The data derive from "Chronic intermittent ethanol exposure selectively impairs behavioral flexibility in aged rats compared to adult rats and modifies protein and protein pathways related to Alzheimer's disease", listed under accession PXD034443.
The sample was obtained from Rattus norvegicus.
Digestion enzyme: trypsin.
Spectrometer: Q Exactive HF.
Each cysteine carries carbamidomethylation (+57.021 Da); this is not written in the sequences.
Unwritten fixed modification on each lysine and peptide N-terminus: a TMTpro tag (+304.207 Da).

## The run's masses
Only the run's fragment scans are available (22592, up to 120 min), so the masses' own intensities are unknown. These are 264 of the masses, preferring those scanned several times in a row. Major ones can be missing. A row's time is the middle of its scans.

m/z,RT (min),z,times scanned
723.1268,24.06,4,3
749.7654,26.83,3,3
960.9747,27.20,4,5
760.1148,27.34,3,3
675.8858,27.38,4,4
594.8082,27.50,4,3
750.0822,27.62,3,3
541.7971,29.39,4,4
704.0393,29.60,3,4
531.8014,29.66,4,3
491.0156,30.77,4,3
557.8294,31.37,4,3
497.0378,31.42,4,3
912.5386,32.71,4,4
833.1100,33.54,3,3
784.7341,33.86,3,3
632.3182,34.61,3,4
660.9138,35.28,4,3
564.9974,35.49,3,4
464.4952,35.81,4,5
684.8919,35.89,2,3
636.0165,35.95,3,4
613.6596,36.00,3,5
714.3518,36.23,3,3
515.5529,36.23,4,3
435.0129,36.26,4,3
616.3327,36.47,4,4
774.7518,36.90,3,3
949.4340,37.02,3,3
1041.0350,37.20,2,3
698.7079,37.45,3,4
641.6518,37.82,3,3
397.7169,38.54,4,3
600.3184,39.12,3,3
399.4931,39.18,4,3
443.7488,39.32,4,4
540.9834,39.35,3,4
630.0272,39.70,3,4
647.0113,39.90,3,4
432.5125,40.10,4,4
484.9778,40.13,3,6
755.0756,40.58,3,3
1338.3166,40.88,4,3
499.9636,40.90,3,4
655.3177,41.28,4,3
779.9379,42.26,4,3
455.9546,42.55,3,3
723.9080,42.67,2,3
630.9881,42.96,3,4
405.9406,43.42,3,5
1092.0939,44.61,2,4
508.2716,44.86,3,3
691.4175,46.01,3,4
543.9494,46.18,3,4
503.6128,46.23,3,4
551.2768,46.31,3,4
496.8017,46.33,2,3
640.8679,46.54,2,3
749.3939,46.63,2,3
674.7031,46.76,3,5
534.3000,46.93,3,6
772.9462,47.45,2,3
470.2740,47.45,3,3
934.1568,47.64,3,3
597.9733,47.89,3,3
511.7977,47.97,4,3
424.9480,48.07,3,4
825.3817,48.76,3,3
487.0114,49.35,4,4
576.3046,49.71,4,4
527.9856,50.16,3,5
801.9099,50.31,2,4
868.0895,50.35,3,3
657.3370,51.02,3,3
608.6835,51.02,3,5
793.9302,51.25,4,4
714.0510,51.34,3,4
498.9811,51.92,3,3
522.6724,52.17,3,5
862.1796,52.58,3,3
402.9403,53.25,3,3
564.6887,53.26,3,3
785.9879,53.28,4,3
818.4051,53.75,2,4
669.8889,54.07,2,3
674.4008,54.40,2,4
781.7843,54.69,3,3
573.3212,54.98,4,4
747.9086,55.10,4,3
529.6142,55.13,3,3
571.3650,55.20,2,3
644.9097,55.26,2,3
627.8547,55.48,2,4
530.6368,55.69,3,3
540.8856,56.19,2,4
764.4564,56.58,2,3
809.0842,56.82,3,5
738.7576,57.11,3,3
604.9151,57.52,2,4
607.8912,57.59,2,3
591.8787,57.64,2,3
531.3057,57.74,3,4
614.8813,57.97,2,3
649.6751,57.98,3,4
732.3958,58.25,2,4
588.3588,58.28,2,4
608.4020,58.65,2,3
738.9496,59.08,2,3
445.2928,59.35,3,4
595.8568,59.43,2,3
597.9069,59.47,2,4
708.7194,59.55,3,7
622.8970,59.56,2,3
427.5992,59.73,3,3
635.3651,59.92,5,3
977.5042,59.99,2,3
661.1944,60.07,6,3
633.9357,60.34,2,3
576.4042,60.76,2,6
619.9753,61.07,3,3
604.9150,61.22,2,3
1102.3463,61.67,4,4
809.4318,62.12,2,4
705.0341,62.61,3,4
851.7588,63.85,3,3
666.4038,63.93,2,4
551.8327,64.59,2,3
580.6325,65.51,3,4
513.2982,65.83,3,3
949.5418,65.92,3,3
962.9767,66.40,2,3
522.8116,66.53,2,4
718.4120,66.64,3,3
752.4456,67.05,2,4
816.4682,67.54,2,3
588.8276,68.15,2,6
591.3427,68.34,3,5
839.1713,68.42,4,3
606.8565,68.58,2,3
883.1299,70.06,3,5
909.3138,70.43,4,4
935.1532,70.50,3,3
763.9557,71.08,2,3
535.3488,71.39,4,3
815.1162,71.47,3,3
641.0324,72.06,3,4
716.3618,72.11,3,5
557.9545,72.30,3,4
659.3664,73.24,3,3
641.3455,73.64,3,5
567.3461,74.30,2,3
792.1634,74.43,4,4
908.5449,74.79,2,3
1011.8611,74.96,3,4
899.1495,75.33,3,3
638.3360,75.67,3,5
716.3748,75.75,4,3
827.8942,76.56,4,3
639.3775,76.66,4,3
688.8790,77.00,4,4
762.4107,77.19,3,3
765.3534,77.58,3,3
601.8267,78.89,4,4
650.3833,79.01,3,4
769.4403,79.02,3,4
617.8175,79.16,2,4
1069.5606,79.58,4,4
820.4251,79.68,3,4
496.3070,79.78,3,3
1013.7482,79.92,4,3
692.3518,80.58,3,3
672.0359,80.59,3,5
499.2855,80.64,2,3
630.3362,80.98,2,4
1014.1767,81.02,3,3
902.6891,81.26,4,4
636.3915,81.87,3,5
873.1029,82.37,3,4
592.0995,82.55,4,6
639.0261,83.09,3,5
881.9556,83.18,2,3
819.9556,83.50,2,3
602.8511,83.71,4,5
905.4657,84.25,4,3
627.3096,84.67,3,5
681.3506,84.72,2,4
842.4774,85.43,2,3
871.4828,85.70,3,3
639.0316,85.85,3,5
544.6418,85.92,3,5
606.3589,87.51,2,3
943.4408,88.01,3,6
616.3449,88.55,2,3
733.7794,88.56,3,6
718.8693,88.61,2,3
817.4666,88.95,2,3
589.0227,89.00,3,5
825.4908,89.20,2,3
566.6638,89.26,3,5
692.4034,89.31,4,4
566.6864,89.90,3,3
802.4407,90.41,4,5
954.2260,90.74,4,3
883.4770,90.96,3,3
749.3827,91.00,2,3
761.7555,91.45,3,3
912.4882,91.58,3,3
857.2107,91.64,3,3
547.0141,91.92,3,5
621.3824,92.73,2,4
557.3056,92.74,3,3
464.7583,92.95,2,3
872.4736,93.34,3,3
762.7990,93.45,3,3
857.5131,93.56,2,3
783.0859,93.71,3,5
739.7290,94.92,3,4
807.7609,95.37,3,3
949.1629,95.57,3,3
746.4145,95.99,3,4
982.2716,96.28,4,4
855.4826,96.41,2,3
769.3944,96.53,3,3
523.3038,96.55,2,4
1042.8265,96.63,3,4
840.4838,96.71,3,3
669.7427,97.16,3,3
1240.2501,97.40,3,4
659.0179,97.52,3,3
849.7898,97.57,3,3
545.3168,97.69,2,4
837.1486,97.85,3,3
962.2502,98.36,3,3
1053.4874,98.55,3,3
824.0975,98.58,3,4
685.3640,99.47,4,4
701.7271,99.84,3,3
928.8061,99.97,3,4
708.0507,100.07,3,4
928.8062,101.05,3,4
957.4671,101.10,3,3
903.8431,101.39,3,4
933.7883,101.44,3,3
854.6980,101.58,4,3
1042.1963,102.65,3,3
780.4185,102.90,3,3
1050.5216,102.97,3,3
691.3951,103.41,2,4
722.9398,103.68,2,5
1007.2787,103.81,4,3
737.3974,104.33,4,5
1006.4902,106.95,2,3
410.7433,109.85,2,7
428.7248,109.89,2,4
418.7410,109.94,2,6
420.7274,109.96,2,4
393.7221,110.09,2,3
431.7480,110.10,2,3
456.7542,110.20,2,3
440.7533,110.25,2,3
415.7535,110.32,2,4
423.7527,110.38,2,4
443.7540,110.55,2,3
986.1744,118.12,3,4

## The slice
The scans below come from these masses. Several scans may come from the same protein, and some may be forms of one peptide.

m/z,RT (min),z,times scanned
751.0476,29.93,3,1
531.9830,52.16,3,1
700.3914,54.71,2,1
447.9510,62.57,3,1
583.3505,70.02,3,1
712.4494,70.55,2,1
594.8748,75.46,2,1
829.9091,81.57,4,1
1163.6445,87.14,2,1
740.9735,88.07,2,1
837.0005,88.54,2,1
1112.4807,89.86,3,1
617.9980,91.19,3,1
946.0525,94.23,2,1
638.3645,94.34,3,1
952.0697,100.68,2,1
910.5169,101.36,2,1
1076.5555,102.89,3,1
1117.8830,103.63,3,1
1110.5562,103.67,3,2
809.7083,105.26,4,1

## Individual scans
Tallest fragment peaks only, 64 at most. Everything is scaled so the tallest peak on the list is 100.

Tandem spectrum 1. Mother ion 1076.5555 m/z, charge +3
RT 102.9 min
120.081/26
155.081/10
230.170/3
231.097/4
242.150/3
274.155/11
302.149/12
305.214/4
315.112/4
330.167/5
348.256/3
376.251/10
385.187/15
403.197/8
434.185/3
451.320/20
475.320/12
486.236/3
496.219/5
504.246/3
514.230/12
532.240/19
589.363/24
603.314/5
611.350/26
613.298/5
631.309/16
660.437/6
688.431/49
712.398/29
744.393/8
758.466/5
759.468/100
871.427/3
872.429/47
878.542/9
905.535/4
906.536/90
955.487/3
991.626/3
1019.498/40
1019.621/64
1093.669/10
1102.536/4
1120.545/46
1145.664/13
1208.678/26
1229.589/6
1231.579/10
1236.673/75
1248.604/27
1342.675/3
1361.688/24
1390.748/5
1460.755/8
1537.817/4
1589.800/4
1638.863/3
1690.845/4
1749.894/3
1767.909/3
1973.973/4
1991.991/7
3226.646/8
Peak identities:
451.320 y1 +K
611.350 y2 +C
712.398 y3 +T
872.429 y4 +C
1019.498 y5 +F
1120.545 y6 +T
1248.604 y7 +Q
1361.688 y8 +L
1460.755 y9 +V
1589.800 y10 +E
1690.845 y11 +T
1991.991 y14 +PGF
376.251 b1 +A
475.320 b2 +V
589.363 b3 +N
688.431 b4 +V
759.468 b5 +A
906.536 b6 +F
1019.621 b7 +L
1236.673 b9 +GC
1390.748 b11 +PG
1537.817 b12 +F
1638.863 b13 +T
1767.909 b14 +E
1102.536 y6-H2O
1231.579 y7-NH3
1973.973 y14-H2O
1749.894 b14-H2O
348.256 a1
660.437 a4
878.542 a6
991.626 a7
1208.678 a9
155.081 int. PG
231.097 int. TE
242.150 int. LQ
302.149 int. PGF
315.112 int. GCP
330.167 int. TEV
403.197 int. PGFT
532.240 int. PGFTE
631.309 int. PGFTEV
120.081 F immonium
305.214 intact tag
Call: AVNVAFLGCPGFTEVLQTFCTCK
Match probability: 0.99
Source protein: D-2-hydroxyglutarate dehydrogenase, mitochondrial (D2hgdh, A6JR40)

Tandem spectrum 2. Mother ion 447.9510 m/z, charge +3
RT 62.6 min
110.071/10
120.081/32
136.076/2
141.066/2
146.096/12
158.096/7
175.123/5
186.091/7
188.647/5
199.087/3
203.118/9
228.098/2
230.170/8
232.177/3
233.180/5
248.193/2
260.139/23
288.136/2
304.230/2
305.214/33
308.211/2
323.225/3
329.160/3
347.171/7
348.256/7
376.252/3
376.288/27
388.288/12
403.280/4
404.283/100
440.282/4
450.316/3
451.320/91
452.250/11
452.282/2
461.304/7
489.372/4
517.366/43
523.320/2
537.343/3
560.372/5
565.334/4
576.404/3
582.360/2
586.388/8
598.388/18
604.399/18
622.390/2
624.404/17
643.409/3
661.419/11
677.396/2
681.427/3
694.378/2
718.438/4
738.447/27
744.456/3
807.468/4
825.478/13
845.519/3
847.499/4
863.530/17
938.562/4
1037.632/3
Peak identities:
451.320 y1 +K
598.388 y2 +F
681.427 y3 +T(-h2o)
738.447 y4 +G
825.478 y5 +S
938.562 y6 +L
404.283 b1 +V
517.366 b2 +L
604.399 b3 +S
661.419 b4 +G
744.456 b5 +T(-h2o)
807.468 y5-H2O
586.388 b3-H2O
643.409 b4-H2O
376.288 a1
489.372 a2
576.404 a3
141.066 int. GT(-h2o)
228.098 int. SGT(-h2o)
288.136 int. GT(-h2o)F
120.081 F immonium
305.214 intact tag
Call: VLSGT(-h2o)FK
Match probability: 0.90
Source protein: Ethylmalonyl-CoA decarboxylase (Echdc1, Q6AYG5)

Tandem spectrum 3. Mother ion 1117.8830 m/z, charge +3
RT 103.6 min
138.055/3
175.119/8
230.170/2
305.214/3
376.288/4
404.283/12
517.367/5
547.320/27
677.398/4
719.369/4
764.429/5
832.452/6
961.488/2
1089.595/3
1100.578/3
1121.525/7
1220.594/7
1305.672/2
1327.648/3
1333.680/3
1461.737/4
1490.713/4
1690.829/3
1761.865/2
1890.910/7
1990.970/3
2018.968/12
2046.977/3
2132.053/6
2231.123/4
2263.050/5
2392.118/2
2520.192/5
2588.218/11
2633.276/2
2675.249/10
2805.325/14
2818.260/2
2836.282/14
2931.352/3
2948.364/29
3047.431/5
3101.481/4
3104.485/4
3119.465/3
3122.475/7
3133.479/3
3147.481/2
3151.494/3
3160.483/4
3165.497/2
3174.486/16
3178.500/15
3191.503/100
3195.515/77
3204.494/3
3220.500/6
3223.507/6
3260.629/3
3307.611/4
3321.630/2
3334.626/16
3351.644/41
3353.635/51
Peak identities: -
Call: not identified

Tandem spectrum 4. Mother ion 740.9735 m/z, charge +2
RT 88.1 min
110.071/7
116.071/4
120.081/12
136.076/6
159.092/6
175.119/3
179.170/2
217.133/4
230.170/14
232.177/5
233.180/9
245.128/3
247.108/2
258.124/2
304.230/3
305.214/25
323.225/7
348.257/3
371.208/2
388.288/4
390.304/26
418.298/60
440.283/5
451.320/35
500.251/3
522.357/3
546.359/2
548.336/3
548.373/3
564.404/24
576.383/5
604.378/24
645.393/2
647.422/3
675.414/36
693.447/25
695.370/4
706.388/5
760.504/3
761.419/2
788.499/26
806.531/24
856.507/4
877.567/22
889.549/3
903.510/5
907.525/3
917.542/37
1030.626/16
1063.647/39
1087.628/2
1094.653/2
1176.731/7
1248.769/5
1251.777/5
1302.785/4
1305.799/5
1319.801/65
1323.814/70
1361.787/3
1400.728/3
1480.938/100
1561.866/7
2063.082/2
Peak identities:
451.320 y1 +K
564.404 y2 +L
693.447 y3 +E
806.531 y4 +L
877.567 y5 +A
1063.647 y6 +W
418.298 b1 +I
604.378 b2 +W
675.414 b3 +A
788.499 b4 +L
917.542 b5 +E
1030.626 b6 +L
390.304 a1
576.383 a2
647.422 a3
760.504 a4
889.549 a5
1480.938 precursor
258.124 int. WA
371.208 int. WAL
500.251 int. WALE
159.092 W immonium
305.214 intact tag
Call: IWALELK
Match probability: 0.99
Source protein: WD repeat and SOCS box-containing protein 2 (Wsb2, Q66HE3)

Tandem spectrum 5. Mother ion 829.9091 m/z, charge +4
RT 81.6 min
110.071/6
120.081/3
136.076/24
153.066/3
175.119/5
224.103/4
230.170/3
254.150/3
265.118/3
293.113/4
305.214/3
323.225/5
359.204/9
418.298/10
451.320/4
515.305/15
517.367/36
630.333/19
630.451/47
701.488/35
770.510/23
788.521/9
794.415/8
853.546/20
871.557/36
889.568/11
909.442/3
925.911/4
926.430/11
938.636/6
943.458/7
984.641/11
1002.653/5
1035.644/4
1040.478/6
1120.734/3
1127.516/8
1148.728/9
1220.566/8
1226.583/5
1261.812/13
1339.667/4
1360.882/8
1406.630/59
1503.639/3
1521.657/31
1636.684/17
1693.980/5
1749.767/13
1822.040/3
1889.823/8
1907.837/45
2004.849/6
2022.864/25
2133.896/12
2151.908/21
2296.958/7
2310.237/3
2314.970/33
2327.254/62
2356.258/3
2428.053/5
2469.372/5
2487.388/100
Peak identities:
175.119 y1 +R
359.204 y3 +PS
515.305 y4 +R
630.333 y5 +D
943.458 y8 +PTD
1220.566 y10 +YN
1406.630 y12 +GE
1521.657 y13 +D
1636.684 y14 +D
1749.767 y15 +L
925.911 y16^2+ +T
1907.837 y17 +G
2022.864 y18 +D
2151.908 y19 +E
2314.970 y20 +Y
2428.053 y21 +L
418.298 b1 +L
517.367 b2 +V
630.451 b3 +I
701.488 b4 +A
788.521 b5 +S
889.568 b6 +T
1002.653 b7 +L
926.430 y8-NH3
1040.478 y9-NH3
1503.639 y13-H2O
1889.823 y17-H2O
2004.849 y18-H2O
2133.896 y19-H2O
2296.958 y20-H2O
770.510 b5-H2O
871.557 b6-H2O
984.641 b7-H2O
265.118 int. YE-CO
293.113 int. YE
136.076 Y immonium
305.214 intact tag
Call: LVIASTLYEDGTLDDGEYNPTDDRPSR
Match probability: 0.99
Source protein: DNA-directed RNA polymerases I, II, and III subunit RPABC3 (Polr2h, A6JS83)

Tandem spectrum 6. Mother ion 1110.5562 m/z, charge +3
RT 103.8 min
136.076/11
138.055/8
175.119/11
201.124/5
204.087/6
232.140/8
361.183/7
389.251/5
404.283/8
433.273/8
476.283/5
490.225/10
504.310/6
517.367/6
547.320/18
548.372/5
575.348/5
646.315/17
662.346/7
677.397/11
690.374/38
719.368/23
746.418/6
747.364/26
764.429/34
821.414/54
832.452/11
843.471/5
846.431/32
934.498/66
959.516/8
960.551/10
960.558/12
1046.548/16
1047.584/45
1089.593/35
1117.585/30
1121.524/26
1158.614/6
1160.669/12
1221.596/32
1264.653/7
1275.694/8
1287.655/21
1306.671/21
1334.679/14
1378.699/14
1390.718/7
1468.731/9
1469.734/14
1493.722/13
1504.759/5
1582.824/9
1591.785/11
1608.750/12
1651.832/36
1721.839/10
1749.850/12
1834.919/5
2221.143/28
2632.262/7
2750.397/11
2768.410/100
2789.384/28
Peak identities:
175.119 y1 +R
389.251 y3 +TL
476.283 y4 +S
547.320 y5 +A
662.346 y6 +D
719.368 y7 +G
832.452 y8 +I
1121.524 y10 +CE
404.283 b1 +V
517.367 b2 +L
677.397 b3 +C
764.429 b4 +S
960.551 b6 +PV
1089.593 b7 +E
1468.731 b10 +SEY
746.418 b4-H2O
843.471 b5-H2O
1158.614 b8-H2O
1287.655 b9-H2O
136.076 Y immonium
1469.734 b10 13C
Call: VLCSPVESEYISAEQIVCEIGDASTLR
Match probability: 0.99
Source protein: Plexin-A1 (Plxna1, A0A8I6AGW9)

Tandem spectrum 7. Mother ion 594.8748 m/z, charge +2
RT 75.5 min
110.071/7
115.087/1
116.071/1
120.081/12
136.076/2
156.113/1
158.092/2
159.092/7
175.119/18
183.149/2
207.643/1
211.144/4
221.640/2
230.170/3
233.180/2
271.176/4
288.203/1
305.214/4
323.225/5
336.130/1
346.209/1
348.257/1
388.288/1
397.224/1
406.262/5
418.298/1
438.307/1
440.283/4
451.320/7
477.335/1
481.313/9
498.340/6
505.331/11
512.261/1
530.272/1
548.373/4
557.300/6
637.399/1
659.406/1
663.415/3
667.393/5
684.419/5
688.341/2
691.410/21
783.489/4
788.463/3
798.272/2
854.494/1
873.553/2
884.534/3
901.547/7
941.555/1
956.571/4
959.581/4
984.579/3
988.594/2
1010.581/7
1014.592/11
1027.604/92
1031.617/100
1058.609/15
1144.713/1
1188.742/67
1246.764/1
Peak identities:
175.119 y1 +R
288.203 y2 +I
498.340 y4 +PL
684.419 y5 +W
783.489 y6 +V
406.262 b1 +T
505.331 b2 +V
691.410 b3 +W
788.463 b4 +P
901.547 b5 +L
158.092 y1-NH3
271.176 y2-NH3
481.313 y4-NH3
667.393 y5-NH3
477.335 a2
663.415 a3
873.553 a5
1188.742 precursor
397.224 int. WPL
159.092 W immonium
305.214 intact tag
Call: TVWPLIR
Match probability: 0.90
Source protein: Solute carrier family 53 member 1 (Xpr1, A0A8I6GL93)

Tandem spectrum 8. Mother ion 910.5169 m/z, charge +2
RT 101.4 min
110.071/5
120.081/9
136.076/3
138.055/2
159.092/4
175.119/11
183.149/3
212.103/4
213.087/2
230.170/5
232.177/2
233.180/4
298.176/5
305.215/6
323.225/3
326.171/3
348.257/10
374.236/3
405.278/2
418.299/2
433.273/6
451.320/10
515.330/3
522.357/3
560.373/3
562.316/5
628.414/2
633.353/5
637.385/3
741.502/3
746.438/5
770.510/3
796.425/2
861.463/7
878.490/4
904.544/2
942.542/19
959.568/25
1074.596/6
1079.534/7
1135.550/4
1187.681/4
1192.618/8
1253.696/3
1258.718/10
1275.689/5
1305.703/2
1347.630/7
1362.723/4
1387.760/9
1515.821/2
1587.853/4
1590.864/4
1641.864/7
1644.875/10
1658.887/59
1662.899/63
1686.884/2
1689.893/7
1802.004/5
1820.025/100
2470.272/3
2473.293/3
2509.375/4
Peak identities:
175.119 y1 +R
515.330 y5
628.414 y6 +L
741.502 y7 +L
959.568 y8 +W(diox)
1074.596 y9 +D
1187.681 y10 +I
1258.718 y11 +A
1387.760 y12 +E
433.273 b1 +Q
562.316 b2 +E
633.353 b3 +A
746.438 b4 +I
861.463 b5 +D
1079.534 b6 +W(diox)
1192.618 b7 +L
1305.703 b8 +L
1362.723 b9 +G
942.542 y8-NH3
405.278 a1
1820.025 precursor
159.092 W immonium
305.215 intact tag
Call: QEAIDW(diox)LLGLAVR
Match probability: 0.90
Source protein: RNA transcription, translation and transport factor protein (Rtraf, Q6QI16)

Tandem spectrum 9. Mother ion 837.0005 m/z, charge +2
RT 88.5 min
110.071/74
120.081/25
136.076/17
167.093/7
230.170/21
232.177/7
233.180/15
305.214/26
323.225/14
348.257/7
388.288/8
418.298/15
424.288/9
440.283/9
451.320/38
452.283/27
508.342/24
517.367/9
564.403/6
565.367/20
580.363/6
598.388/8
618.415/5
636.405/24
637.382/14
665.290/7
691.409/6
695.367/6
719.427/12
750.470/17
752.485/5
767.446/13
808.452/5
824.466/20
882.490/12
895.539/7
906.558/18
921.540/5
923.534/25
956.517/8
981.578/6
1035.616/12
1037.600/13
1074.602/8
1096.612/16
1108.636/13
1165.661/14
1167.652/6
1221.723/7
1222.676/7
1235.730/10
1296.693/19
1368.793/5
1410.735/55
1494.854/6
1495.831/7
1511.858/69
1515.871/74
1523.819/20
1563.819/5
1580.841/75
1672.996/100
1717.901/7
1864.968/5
Peak identities:
451.320 y1 +K
508.342 y2 +G
637.382 y3 +E
750.470 y4 +L
906.558 y6 +GV
1037.600 y7 +M
1108.636 y8 +A
1221.723 y9 +L
452.283 b1 +F
565.367 b2 +L
636.405 b3 +A
767.446 b4 +M
824.466 b5 +G
923.534 b6 +V
1165.661 b8 +LE
1222.676 b9 +G
424.288 a1
895.539 a6
1672.996 precursor
120.081 F immonium
305.214 intact tag
Call: FLAMGVLEGK
Match probability: 0.99
Source protein: Ubiquitin carboxyl-terminal hydrolase 25 (Usp25, A0A8I5ZPF8)

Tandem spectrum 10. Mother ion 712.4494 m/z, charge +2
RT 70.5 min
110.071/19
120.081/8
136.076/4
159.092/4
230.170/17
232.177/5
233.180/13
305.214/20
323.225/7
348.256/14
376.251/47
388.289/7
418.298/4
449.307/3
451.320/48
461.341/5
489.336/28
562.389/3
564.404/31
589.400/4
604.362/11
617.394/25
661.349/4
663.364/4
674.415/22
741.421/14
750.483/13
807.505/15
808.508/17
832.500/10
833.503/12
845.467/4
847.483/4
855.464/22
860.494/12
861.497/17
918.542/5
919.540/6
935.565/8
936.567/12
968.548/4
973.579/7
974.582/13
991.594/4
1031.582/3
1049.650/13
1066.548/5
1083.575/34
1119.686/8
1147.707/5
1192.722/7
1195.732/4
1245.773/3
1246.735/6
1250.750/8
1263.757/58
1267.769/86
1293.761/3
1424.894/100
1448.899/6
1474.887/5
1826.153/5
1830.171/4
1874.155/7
Peak identities:
451.320 y1 +K
564.404 y2 +L
750.483 y3 +W
807.505 y4 +G
935.565 y5 +Q
376.251 b1 +A
489.336 b2 +I
617.394 b3 +Q
674.415 b4 +G
860.494 b5 +W
973.579 b6 +L
918.542 y5-NH3
348.256 a1
461.341 a2
589.400 a3
832.500 a5
159.092 W immonium
305.214 intact tag
919.540 y5-NH3 13C
Call: AIQGWLK
Match probability: 0.99
Source protein: Triokinase/FMN cyclase (Tkfc, Q4KLZ6)

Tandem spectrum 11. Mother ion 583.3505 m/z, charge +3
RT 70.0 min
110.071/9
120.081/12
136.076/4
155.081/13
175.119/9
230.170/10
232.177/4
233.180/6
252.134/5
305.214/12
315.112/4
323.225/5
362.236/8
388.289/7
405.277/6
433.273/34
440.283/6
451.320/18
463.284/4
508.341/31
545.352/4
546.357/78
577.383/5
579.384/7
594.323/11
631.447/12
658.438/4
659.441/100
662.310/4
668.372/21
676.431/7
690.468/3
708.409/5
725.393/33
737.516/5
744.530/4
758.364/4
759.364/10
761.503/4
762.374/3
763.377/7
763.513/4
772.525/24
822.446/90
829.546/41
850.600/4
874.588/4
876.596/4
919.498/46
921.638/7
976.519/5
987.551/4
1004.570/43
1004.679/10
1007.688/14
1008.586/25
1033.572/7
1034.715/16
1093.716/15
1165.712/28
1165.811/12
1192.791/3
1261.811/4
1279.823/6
Peak identities:
451.320 y1 +K
508.341 y2 +G
668.372 y3 +C
725.393 y4 +G
822.446 y5 +P
919.498 y6 +P
976.519 y7 +G
362.236 b1 +G
433.273 b2 +A
546.357 b3 +L
659.441 b4 +L
772.525 b5 +L
829.546 b6 +G
405.277 a2
631.447 a4
744.530 a5
155.081 int. GP
252.134 int. GPP
315.112 int. PGC
305.214 intact tag
Call: GALLLGPPGCGK
Match probability: 0.99
Source protein: Mitochondrial inner membrane m-AAA protease component paraplegin (Spg7, Q7TT47)

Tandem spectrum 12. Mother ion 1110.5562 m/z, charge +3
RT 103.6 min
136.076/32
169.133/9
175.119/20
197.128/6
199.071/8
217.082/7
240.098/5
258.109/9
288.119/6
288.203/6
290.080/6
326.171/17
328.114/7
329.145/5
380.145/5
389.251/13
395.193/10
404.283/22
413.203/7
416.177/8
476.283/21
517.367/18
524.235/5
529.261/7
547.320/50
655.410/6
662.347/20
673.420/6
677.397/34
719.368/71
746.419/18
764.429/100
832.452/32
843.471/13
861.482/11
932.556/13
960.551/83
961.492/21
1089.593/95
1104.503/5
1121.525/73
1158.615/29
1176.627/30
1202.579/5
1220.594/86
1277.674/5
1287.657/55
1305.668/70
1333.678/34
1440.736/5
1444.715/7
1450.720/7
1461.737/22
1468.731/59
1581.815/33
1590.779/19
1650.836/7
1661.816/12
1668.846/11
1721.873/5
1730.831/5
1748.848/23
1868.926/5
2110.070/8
Same precursor as scan 6 and at about the same time. Shared peaks include that scan's y1, y3, y4, y5, y6, y7, y8 and y10.
Peak identities:
175.119 y1 +R
288.203 y2 +L
389.251 y3 +T
476.283 y4 +S
547.320 y5 +A
662.347 y6 +D
719.368 y7 +G
832.452 y8 +I
961.492 y9 +E
1121.525 y10 +C
1220.594 y11 +V
1333.678 y12 +I
1461.737 y13 +Q
1590.779 y14 +E
1661.816 y15 +A
1748.848 y16 +S
404.283 b1 +V
517.367 b2 +L
677.397 b3 +C
764.429 b4 +S
861.482 b5 +P
960.551 b6 +V
1089.593 b7 +E
1176.627 b8 +S
1305.668 b9 +E
1468.731 b10 +Y
1581.815 b11 +I
1668.846 b12 +S
1868.926 b14 +AE
2110.070 b16 +QI
1104.503 y10-NH3
1202.579 y11-H2O
1444.715 y13-NH3
1730.831 y16-H2O
746.419 b4-H2O
843.471 b5-H2O
1158.615 b8-H2O
1287.657 b9-H2O
1450.720 b10-H2O
1650.836 b12-H2O
1721.873 b13-H2O
932.556 a6
1277.674 a9
1440.736 a10
169.133 int. PV-CO
197.128 int. PV
199.071 int. ES-H2O
217.082 int. ES
240.098 int. EQ-H2O
258.109 int. EQ
288.119 int. SAE
290.080 int. CE
326.171 int. PVE
329.145 int. AEQ
380.145 int. SEY
413.203 int. SPVE
416.177 int. SAEQ
136.076 Y immonium
Call: VLCSPVESEYISAEQIVCEIGDASTLR
Match probability: 0.99
Source protein: Plexin-A1 (Plxna1, A0A8I6AGW9)

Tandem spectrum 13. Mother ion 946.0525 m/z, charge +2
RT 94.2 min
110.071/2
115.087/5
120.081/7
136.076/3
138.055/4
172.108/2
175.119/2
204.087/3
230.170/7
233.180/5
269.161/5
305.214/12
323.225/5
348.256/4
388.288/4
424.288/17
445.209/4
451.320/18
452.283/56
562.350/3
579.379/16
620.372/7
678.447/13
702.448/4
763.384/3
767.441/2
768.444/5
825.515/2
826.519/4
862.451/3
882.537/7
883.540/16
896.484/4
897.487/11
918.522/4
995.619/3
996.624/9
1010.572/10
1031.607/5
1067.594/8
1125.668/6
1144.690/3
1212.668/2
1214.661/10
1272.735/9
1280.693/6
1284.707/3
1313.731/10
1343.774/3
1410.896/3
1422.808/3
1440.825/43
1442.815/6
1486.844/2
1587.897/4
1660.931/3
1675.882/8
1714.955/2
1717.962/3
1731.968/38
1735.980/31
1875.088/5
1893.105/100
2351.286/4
Peak identities:
451.320 y1 +K
579.379 y2 +Q
678.447 y3 +V
825.515 y4 +F
882.537 y5 +G
995.619 y6 +L
452.283 b1 +F
620.372 b3 +PA
767.441 b4 +F
896.484 b5 +E
562.350 y2-NH3
1422.808 y10-NH3
424.288 a1
445.209 int. PAFE
120.081 F immonium
305.214 intact tag
Call: FPAFELGFVQK
Match probability: 0.99
Source protein: LanC like glutathione S-transferase 2 (Lancl2, A0ABK0LJ32)

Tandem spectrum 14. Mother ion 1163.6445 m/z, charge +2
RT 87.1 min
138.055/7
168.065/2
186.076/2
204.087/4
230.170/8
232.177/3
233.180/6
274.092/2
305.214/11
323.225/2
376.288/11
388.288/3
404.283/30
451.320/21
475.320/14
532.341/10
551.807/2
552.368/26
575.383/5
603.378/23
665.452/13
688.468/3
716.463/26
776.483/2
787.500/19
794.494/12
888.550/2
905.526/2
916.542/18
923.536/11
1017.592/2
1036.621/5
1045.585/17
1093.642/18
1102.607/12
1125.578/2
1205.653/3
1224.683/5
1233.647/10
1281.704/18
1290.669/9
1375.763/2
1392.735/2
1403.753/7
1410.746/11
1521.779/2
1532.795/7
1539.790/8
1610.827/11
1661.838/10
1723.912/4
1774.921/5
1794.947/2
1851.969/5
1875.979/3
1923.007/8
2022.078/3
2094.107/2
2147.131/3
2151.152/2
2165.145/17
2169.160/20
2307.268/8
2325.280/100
Peak identities:
451.320 y1 +K
552.368 y2 +T
665.452 y3 +I
794.494 y4 +E
923.536 y5 +E
1036.621 y6 +L
1093.642 y7 +G
1224.683 y8 +M
1281.704 y9 +G
1410.746 y10 +E
1539.790 y11 +E
1610.827 y12 +A
1723.912 y13 +L
1794.947 y14 +A
1851.969 y15 +G
1923.007 y16 +A
404.283 b1 +V
475.320 b2 +A
532.341 b3 +G
603.378 b4 +A
716.463 b5 +L
787.500 b6 +A
916.542 b7 +E
1045.585 b8 +E
1102.607 b9 +G
1233.647 b10 +M
1290.669 b11 +G
1403.753 b12 +L
1532.795 b13 +E
1661.838 b14 +E
1774.921 b15 +I
1875.979 b16 +T
776.483 y4-H2O
905.526 y5-H2O
1392.735 y10-H2O
1521.779 y11-H2O
376.288 a1
575.383 a4
688.468 a5
888.550 a7
1017.592 a8
1205.653 a10
1375.763 a12
305.214 intact tag
Call: VAGALAEEGMGLEEITK
Match probability: 0.99
Source protein: Triokinase/FMN cyclase (Tkfc, Q4KLZ6)

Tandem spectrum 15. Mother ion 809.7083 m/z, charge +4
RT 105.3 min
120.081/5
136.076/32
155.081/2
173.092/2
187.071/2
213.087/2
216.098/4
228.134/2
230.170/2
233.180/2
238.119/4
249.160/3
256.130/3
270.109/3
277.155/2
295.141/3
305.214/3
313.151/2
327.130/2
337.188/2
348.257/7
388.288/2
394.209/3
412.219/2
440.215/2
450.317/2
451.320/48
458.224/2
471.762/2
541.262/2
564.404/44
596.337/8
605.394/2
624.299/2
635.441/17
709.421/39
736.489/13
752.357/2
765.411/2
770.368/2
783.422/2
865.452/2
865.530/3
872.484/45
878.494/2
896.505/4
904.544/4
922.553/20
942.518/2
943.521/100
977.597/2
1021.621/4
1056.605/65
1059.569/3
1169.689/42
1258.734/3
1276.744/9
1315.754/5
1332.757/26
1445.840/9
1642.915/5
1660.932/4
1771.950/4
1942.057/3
Peak identities:
451.320 y1 +K
564.404 y2 +I
635.441 y3 +A
736.489 y4 +T
865.530 y5 +E
922.553 y6 +G
1021.621 y7 +V
1276.744 y10 +PGT
596.337 b3 +AGY
709.421 b4 +L
872.484 b5 +Y
943.521 b6 +A
1056.605 b7 +L
1169.689 b8 +L
1332.757 b9 +Y
1445.840 b10 +L
1660.932 b12 +NT
904.544 y6-H2O
1258.734 y10-H2O
1315.754 y11-H2O
1642.915 b12-H2O
1771.950 b13-H2O
1942.057 b15-H2O
348.257 a1
155.081 int. GP
173.092 int. TA
187.071 int. GE
216.098 int. NT
228.134 int. LN
238.119 int. PGT-H2O
249.160 int. YL-CO
256.130 int. PGT
277.155 int. YL
313.151 int. GPGT
412.219 int. PGTVG
458.224 int. LNTE
541.262 int. PGTVGE
136.076 Y immonium
305.214 intact tag
Call: AGYLYALLYLNTEIGPGTVGETAIK
Match probability: 0.99
Source protein: LanC like glutathione S-transferase 2 (Lancl2, A0ABK0LJ32)

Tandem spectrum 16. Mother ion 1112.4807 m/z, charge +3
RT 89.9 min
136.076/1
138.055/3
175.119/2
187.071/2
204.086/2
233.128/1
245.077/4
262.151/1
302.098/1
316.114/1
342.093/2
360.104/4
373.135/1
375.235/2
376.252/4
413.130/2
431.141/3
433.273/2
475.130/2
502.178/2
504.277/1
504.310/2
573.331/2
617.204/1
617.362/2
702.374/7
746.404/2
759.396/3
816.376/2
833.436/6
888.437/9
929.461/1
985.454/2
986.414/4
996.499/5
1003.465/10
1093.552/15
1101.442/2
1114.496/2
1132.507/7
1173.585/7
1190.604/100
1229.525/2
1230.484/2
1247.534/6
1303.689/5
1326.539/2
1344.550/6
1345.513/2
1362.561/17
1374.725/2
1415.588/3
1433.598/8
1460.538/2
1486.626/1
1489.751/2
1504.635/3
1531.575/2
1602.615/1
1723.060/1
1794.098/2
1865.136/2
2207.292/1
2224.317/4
Peak identities:
175.119 y1 +R
262.151 y2 +S
375.235 y3 +L
504.277 y4 +E
617.362 y5 +L
746.404 y6 +E
833.436 y7 +S
996.499 y8 +Y
1093.552 y9 +P
1190.604 y10 +P
1303.689 y11 +L
1374.725 y12 +A
1489.751 y13 +D
376.252 b1 +A
433.273 b2 +G
504.310 b3 +A
986.414 b7
1101.442 b8 +D
1230.484 b9 +E
1345.513 b10 +D
1460.538 b11 +D
1531.575 b12 +A
1602.615 b13 +A
1173.585 y10-NH3
573.331 b4-H3PO4
702.374 b5-H3PO4
759.396 b6-H3PO4
888.437 b7-H3PO4
1003.465 b8-H3PO4
1132.507 b9-H3PO4
1247.534 b10-H3PO4
1362.561 b11-H3PO4
1433.598 b12-H3PO4
1504.635 b13-H3PO4
187.071 int. EG
245.077 int. ED
302.098 int. GED
316.114 int. EGE
342.093 int. DED-H2O
360.104 int. DED
373.135 int. DDAA
431.141 int. EGED
475.130 int. DEDD
136.076 Y immonium
Call: AGAS(ph)EGEDEDDAADEDALPPYSELELSR
Match probability: 0.98
Source protein: Immunoglobulin-like domain containing receptor 2 (Ildr2, D3ZGJ1)

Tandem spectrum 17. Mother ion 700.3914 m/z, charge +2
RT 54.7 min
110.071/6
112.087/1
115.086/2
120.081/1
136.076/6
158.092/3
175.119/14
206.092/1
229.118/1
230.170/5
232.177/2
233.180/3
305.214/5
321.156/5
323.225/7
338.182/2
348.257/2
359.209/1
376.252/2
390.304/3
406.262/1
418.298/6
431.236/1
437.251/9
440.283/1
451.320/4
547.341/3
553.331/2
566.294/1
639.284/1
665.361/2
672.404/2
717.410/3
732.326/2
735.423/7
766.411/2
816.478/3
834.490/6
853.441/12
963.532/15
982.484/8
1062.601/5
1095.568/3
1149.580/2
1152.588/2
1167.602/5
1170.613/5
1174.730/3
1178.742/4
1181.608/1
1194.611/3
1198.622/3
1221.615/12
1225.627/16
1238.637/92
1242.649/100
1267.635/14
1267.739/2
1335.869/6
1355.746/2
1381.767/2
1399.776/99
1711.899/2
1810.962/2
Peak identities:
175.119 y1 +R
338.182 y2 +Y
437.251 y3 +V
566.294 y4 +E
665.361 y5 +V
766.411 y6 +T
853.441 y7 +S
982.484 y8 +E
418.298 b1 +L
547.341 b2 +E
735.423 b4 +ST
834.490 b5 +V
963.532 b6 +E
1062.601 b7 +V
158.092 y1-NH3
321.156 y2-NH3
717.410 b4-H2O
816.478 b5-H2O
390.304 a1
1399.776 precursor
112.087 R-NH3 immonium
136.076 Y immonium
305.214 intact tag
Call: LESTVEVYR
Match probability: 0.99
Source protein: Hook microtubule-tethering protein 1 (Hook1, A0ABK0LH30)

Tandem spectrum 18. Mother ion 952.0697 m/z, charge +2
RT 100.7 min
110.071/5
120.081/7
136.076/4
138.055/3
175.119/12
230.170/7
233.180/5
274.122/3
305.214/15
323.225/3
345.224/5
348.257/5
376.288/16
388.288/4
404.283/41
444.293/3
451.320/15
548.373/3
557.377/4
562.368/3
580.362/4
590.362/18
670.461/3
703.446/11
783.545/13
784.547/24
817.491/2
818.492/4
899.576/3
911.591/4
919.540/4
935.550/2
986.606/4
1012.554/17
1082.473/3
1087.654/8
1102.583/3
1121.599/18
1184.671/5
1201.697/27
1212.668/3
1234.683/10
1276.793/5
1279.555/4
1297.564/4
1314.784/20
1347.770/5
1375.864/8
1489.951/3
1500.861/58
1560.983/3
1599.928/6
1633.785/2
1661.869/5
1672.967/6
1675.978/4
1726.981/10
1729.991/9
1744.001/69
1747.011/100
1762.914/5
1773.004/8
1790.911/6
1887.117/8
Peak identities:
175.119 y1 +R
345.224 y3 +GL
444.293 y4 +V
557.377 y5 +L
670.461 y6 +I
783.545 y7 +I
404.283 b1 +V
590.362 b2 +W
703.446 b3 +I
817.491 b4 +N
1102.583 b7-H2O
376.288 a1
562.368 a2
305.214 intact tag
Call: VWINTSDIILVGLR
Match probability: 0.99
Source protein: a variant or close relative of Eukaryotic translation initiation factor 1A (Eif1a, Q6VV72)

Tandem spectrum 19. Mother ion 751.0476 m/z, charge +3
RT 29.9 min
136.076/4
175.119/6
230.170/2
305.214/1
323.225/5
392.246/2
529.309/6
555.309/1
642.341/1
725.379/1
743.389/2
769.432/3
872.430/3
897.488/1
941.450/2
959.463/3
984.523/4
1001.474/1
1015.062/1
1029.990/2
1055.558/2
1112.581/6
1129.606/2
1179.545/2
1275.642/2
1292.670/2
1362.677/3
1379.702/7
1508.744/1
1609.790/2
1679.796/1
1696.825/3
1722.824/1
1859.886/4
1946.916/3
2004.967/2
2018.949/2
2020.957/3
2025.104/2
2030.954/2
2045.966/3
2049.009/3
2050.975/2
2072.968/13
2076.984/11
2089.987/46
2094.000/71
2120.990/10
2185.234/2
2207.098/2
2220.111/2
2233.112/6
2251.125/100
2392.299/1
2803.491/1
Peak identities:
175.119 y1 +R
529.309 y5
1129.606 y11
1292.670 y12 +Y
1379.702 y13 +S
1508.744 y14 +E
1609.790 y15 +T
1696.825 y16 +S
1859.886 y17 +Y
392.246 b1 +S
555.309 b2 +Y
642.341 b3 +S
743.389 b4 +T
872.430 b5 +E
959.463 b6 +S
1179.545 b8 +YG
1722.824 b13
769.432 y7-NH3
897.488 y8-NH3
984.523 y9-NH3
1055.558 y10-NH3
1112.581 y11-NH3
1275.642 y12-NH3
1362.677 y13-NH3
1679.796 y16-NH3
725.379 b4-H2O
941.450 b6-H2O
2251.125 precursor
136.076 Y immonium
305.214 intact tag
Call: SYSTESYGASQTRPVSAR
Match probability: 0.99
Source protein: Leucine-rich repeat-containing protein 7 (Lrrc7, P70587)

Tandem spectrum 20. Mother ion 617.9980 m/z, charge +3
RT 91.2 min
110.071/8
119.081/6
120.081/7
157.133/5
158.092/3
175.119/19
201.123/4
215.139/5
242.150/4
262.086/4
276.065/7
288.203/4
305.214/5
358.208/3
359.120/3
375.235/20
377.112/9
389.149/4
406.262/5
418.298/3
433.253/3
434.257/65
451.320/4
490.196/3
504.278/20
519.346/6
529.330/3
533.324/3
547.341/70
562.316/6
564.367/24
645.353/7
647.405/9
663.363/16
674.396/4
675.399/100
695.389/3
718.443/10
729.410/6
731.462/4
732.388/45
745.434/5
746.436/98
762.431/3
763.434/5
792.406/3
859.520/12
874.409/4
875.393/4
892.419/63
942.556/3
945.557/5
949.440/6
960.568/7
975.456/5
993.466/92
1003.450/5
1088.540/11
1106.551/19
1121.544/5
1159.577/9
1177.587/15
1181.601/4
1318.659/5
Peak identities:
175.119 y1 +R
288.203 y2 +L
375.235 y3 +S
504.278 y4 +E
732.388 y6 +DL
892.419 y7 +C
993.466 y8 +T
1106.551 y9 +L
1177.587 y10 +A
434.257 b1 +Q(deam)
547.341 b2 +L
675.399 b3 +Q
746.436 b4 +A
859.520 b5 +L
960.568 b6 +T
158.092 y1-NH3
358.208 y3-NH3
874.409 y7-H2O
875.393 y7-NH3
975.456 y8-H2O
1088.540 y9-H2O
1159.577 y10-H2O
529.330 b2-H2O
729.410 b4-NH3
942.556 b6-H2O
406.262 a1
519.346 a2
647.405 a3
718.443 a4
201.123 int. SL
215.139 int. LT
242.150 int. LQ
262.086 int. TC
276.065 int. CD
377.112 int. TCD
389.149 int. CDL
490.196 int. LTCD
305.214 intact tag
Call: Q(deam)LQALTCDLESLR
Match probability: 0.99
Source protein: Glial fibrillary acidic protein (Gfap, P47819)

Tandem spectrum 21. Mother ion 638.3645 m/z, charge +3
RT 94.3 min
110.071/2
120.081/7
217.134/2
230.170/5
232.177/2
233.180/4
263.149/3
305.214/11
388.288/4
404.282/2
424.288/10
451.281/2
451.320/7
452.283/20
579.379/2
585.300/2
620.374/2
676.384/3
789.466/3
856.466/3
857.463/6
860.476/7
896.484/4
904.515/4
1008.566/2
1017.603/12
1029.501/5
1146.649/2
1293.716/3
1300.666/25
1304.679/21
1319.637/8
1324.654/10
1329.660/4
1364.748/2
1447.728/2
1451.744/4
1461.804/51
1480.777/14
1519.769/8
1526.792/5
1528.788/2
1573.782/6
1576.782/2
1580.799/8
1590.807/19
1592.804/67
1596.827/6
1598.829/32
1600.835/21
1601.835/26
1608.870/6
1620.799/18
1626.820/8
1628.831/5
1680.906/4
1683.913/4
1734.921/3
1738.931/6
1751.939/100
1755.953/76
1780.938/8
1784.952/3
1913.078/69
Peak identities: -
Call: no peptide assigned

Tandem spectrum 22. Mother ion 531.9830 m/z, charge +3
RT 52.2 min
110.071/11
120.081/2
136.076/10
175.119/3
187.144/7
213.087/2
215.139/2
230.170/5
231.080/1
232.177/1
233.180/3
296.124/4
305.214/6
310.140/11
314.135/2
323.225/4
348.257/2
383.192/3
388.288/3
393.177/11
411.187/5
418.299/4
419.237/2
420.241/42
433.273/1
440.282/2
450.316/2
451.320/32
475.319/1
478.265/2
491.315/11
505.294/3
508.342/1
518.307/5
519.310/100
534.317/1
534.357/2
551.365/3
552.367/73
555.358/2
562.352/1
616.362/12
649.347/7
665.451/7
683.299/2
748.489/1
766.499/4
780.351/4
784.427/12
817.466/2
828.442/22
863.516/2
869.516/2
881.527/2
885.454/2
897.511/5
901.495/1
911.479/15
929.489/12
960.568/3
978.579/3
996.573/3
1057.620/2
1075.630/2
Peak identities:
451.320 y1 +K
552.367 y2 +T
665.451 y3 +I
766.499 y4 +T
881.527 y5 +D
978.579 y6 +P
1075.630 y7 +P
420.241 b1 +D
519.310 b2 +V
616.362 b3 +P
828.442 b5 +PD
929.489 b6 +T
534.357 y2-H2O
748.489 y4-H2O
863.516 y5-H2O
960.568 y6-H2O
1057.620 y7-H2O
911.479 b6-H2O
491.315 a2
901.495 a6
187.144 int. TI-CO
213.087 int. PD
215.139 int. TI
296.124 int. PDT-H2O
310.140 int. PPD
314.135 int. PDT
411.187 int. PPDT
305.214 intact tag
Call: DVPPDTITK
Match probability: 0.99
Source protein: Leucine-rich repeat-containing protein 7 (Lrrc7, P70587)

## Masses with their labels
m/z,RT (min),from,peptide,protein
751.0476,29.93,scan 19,SYSTESYGASQTRPVSAR,Lrrc7
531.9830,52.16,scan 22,DVPPDTITK,Lrrc7
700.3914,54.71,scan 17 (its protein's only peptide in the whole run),LESTVEVYR,Hook1 (rests on one peptide)
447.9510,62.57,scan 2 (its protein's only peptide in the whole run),VLSGT(-h2o)FK,Echdc1 (rests on one peptide)
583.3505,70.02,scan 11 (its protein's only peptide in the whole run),GALLLGPPGCGK,Spg7 (rests on one peptide)
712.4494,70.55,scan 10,AIQGWLK,Tkfc
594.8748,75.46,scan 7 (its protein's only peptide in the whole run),TVWPLIR,Xpr1 (rests on one peptide)
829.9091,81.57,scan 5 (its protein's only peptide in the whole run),LVIASTLYEDGTLDDGEYNPTDDRPSR,Polr2h (rests on one peptide)
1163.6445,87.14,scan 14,VAGALAEEGMGLEEITK,Tkfc
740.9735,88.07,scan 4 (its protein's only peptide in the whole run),IWALELK,Wsb2 (rests on one peptide)
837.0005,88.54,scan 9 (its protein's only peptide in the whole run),FLAMGVLEGK,Usp25 (rests on one peptide)
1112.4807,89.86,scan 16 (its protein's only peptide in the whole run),AGAS(ph)EGEDEDDAADEDALPPYSELELSR,Ildr2 (rests on one peptide)
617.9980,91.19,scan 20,Q(deam)LQALTCDLESLR,Gfap
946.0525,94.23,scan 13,FPAFELGFVQK,Lancl2
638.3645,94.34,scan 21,unknown,-
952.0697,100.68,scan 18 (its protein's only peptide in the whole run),VWINTSDIILVGLR,a variant or close relative of Eif1a (rests on one peptide)
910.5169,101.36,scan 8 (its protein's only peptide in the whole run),QEAIDW(diox)LLGLAVR,Rtraf (rests on one peptide)
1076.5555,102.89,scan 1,AVNVAFLGCPGFTEVLQTFCTCK,D2hgdh
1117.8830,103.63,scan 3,unknown,-
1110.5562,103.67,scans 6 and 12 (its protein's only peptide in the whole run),VLCSPVESEYISAEQIVCEIGDASTLR,Plxna1 (rests on one peptide)
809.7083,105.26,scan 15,AGYLYALLYLNTEIGPGTVGETAIK,Lancl2

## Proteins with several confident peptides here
- Scans 10 and 14: 2 peptides of Triokinase/FMN cyclase (Tkfc, Q4KLZ6). These scans cover residues 163-179 and 414-420 of its 578 residues.
- Scans 13 and 15: 2 peptides of LanC like glutathione S-transferase 2 (Lancl2, A0ABK0LJ32). These scans cover residues 265-289 and 503-513 of its 514 residues.
- Scans 19 and 22: 2 peptides of Leucine-rich repeat-containing protein 7 (Lrrc7, P70587). These scans cover residues 1204-1221 and 1316-1324 of its 1490 residues.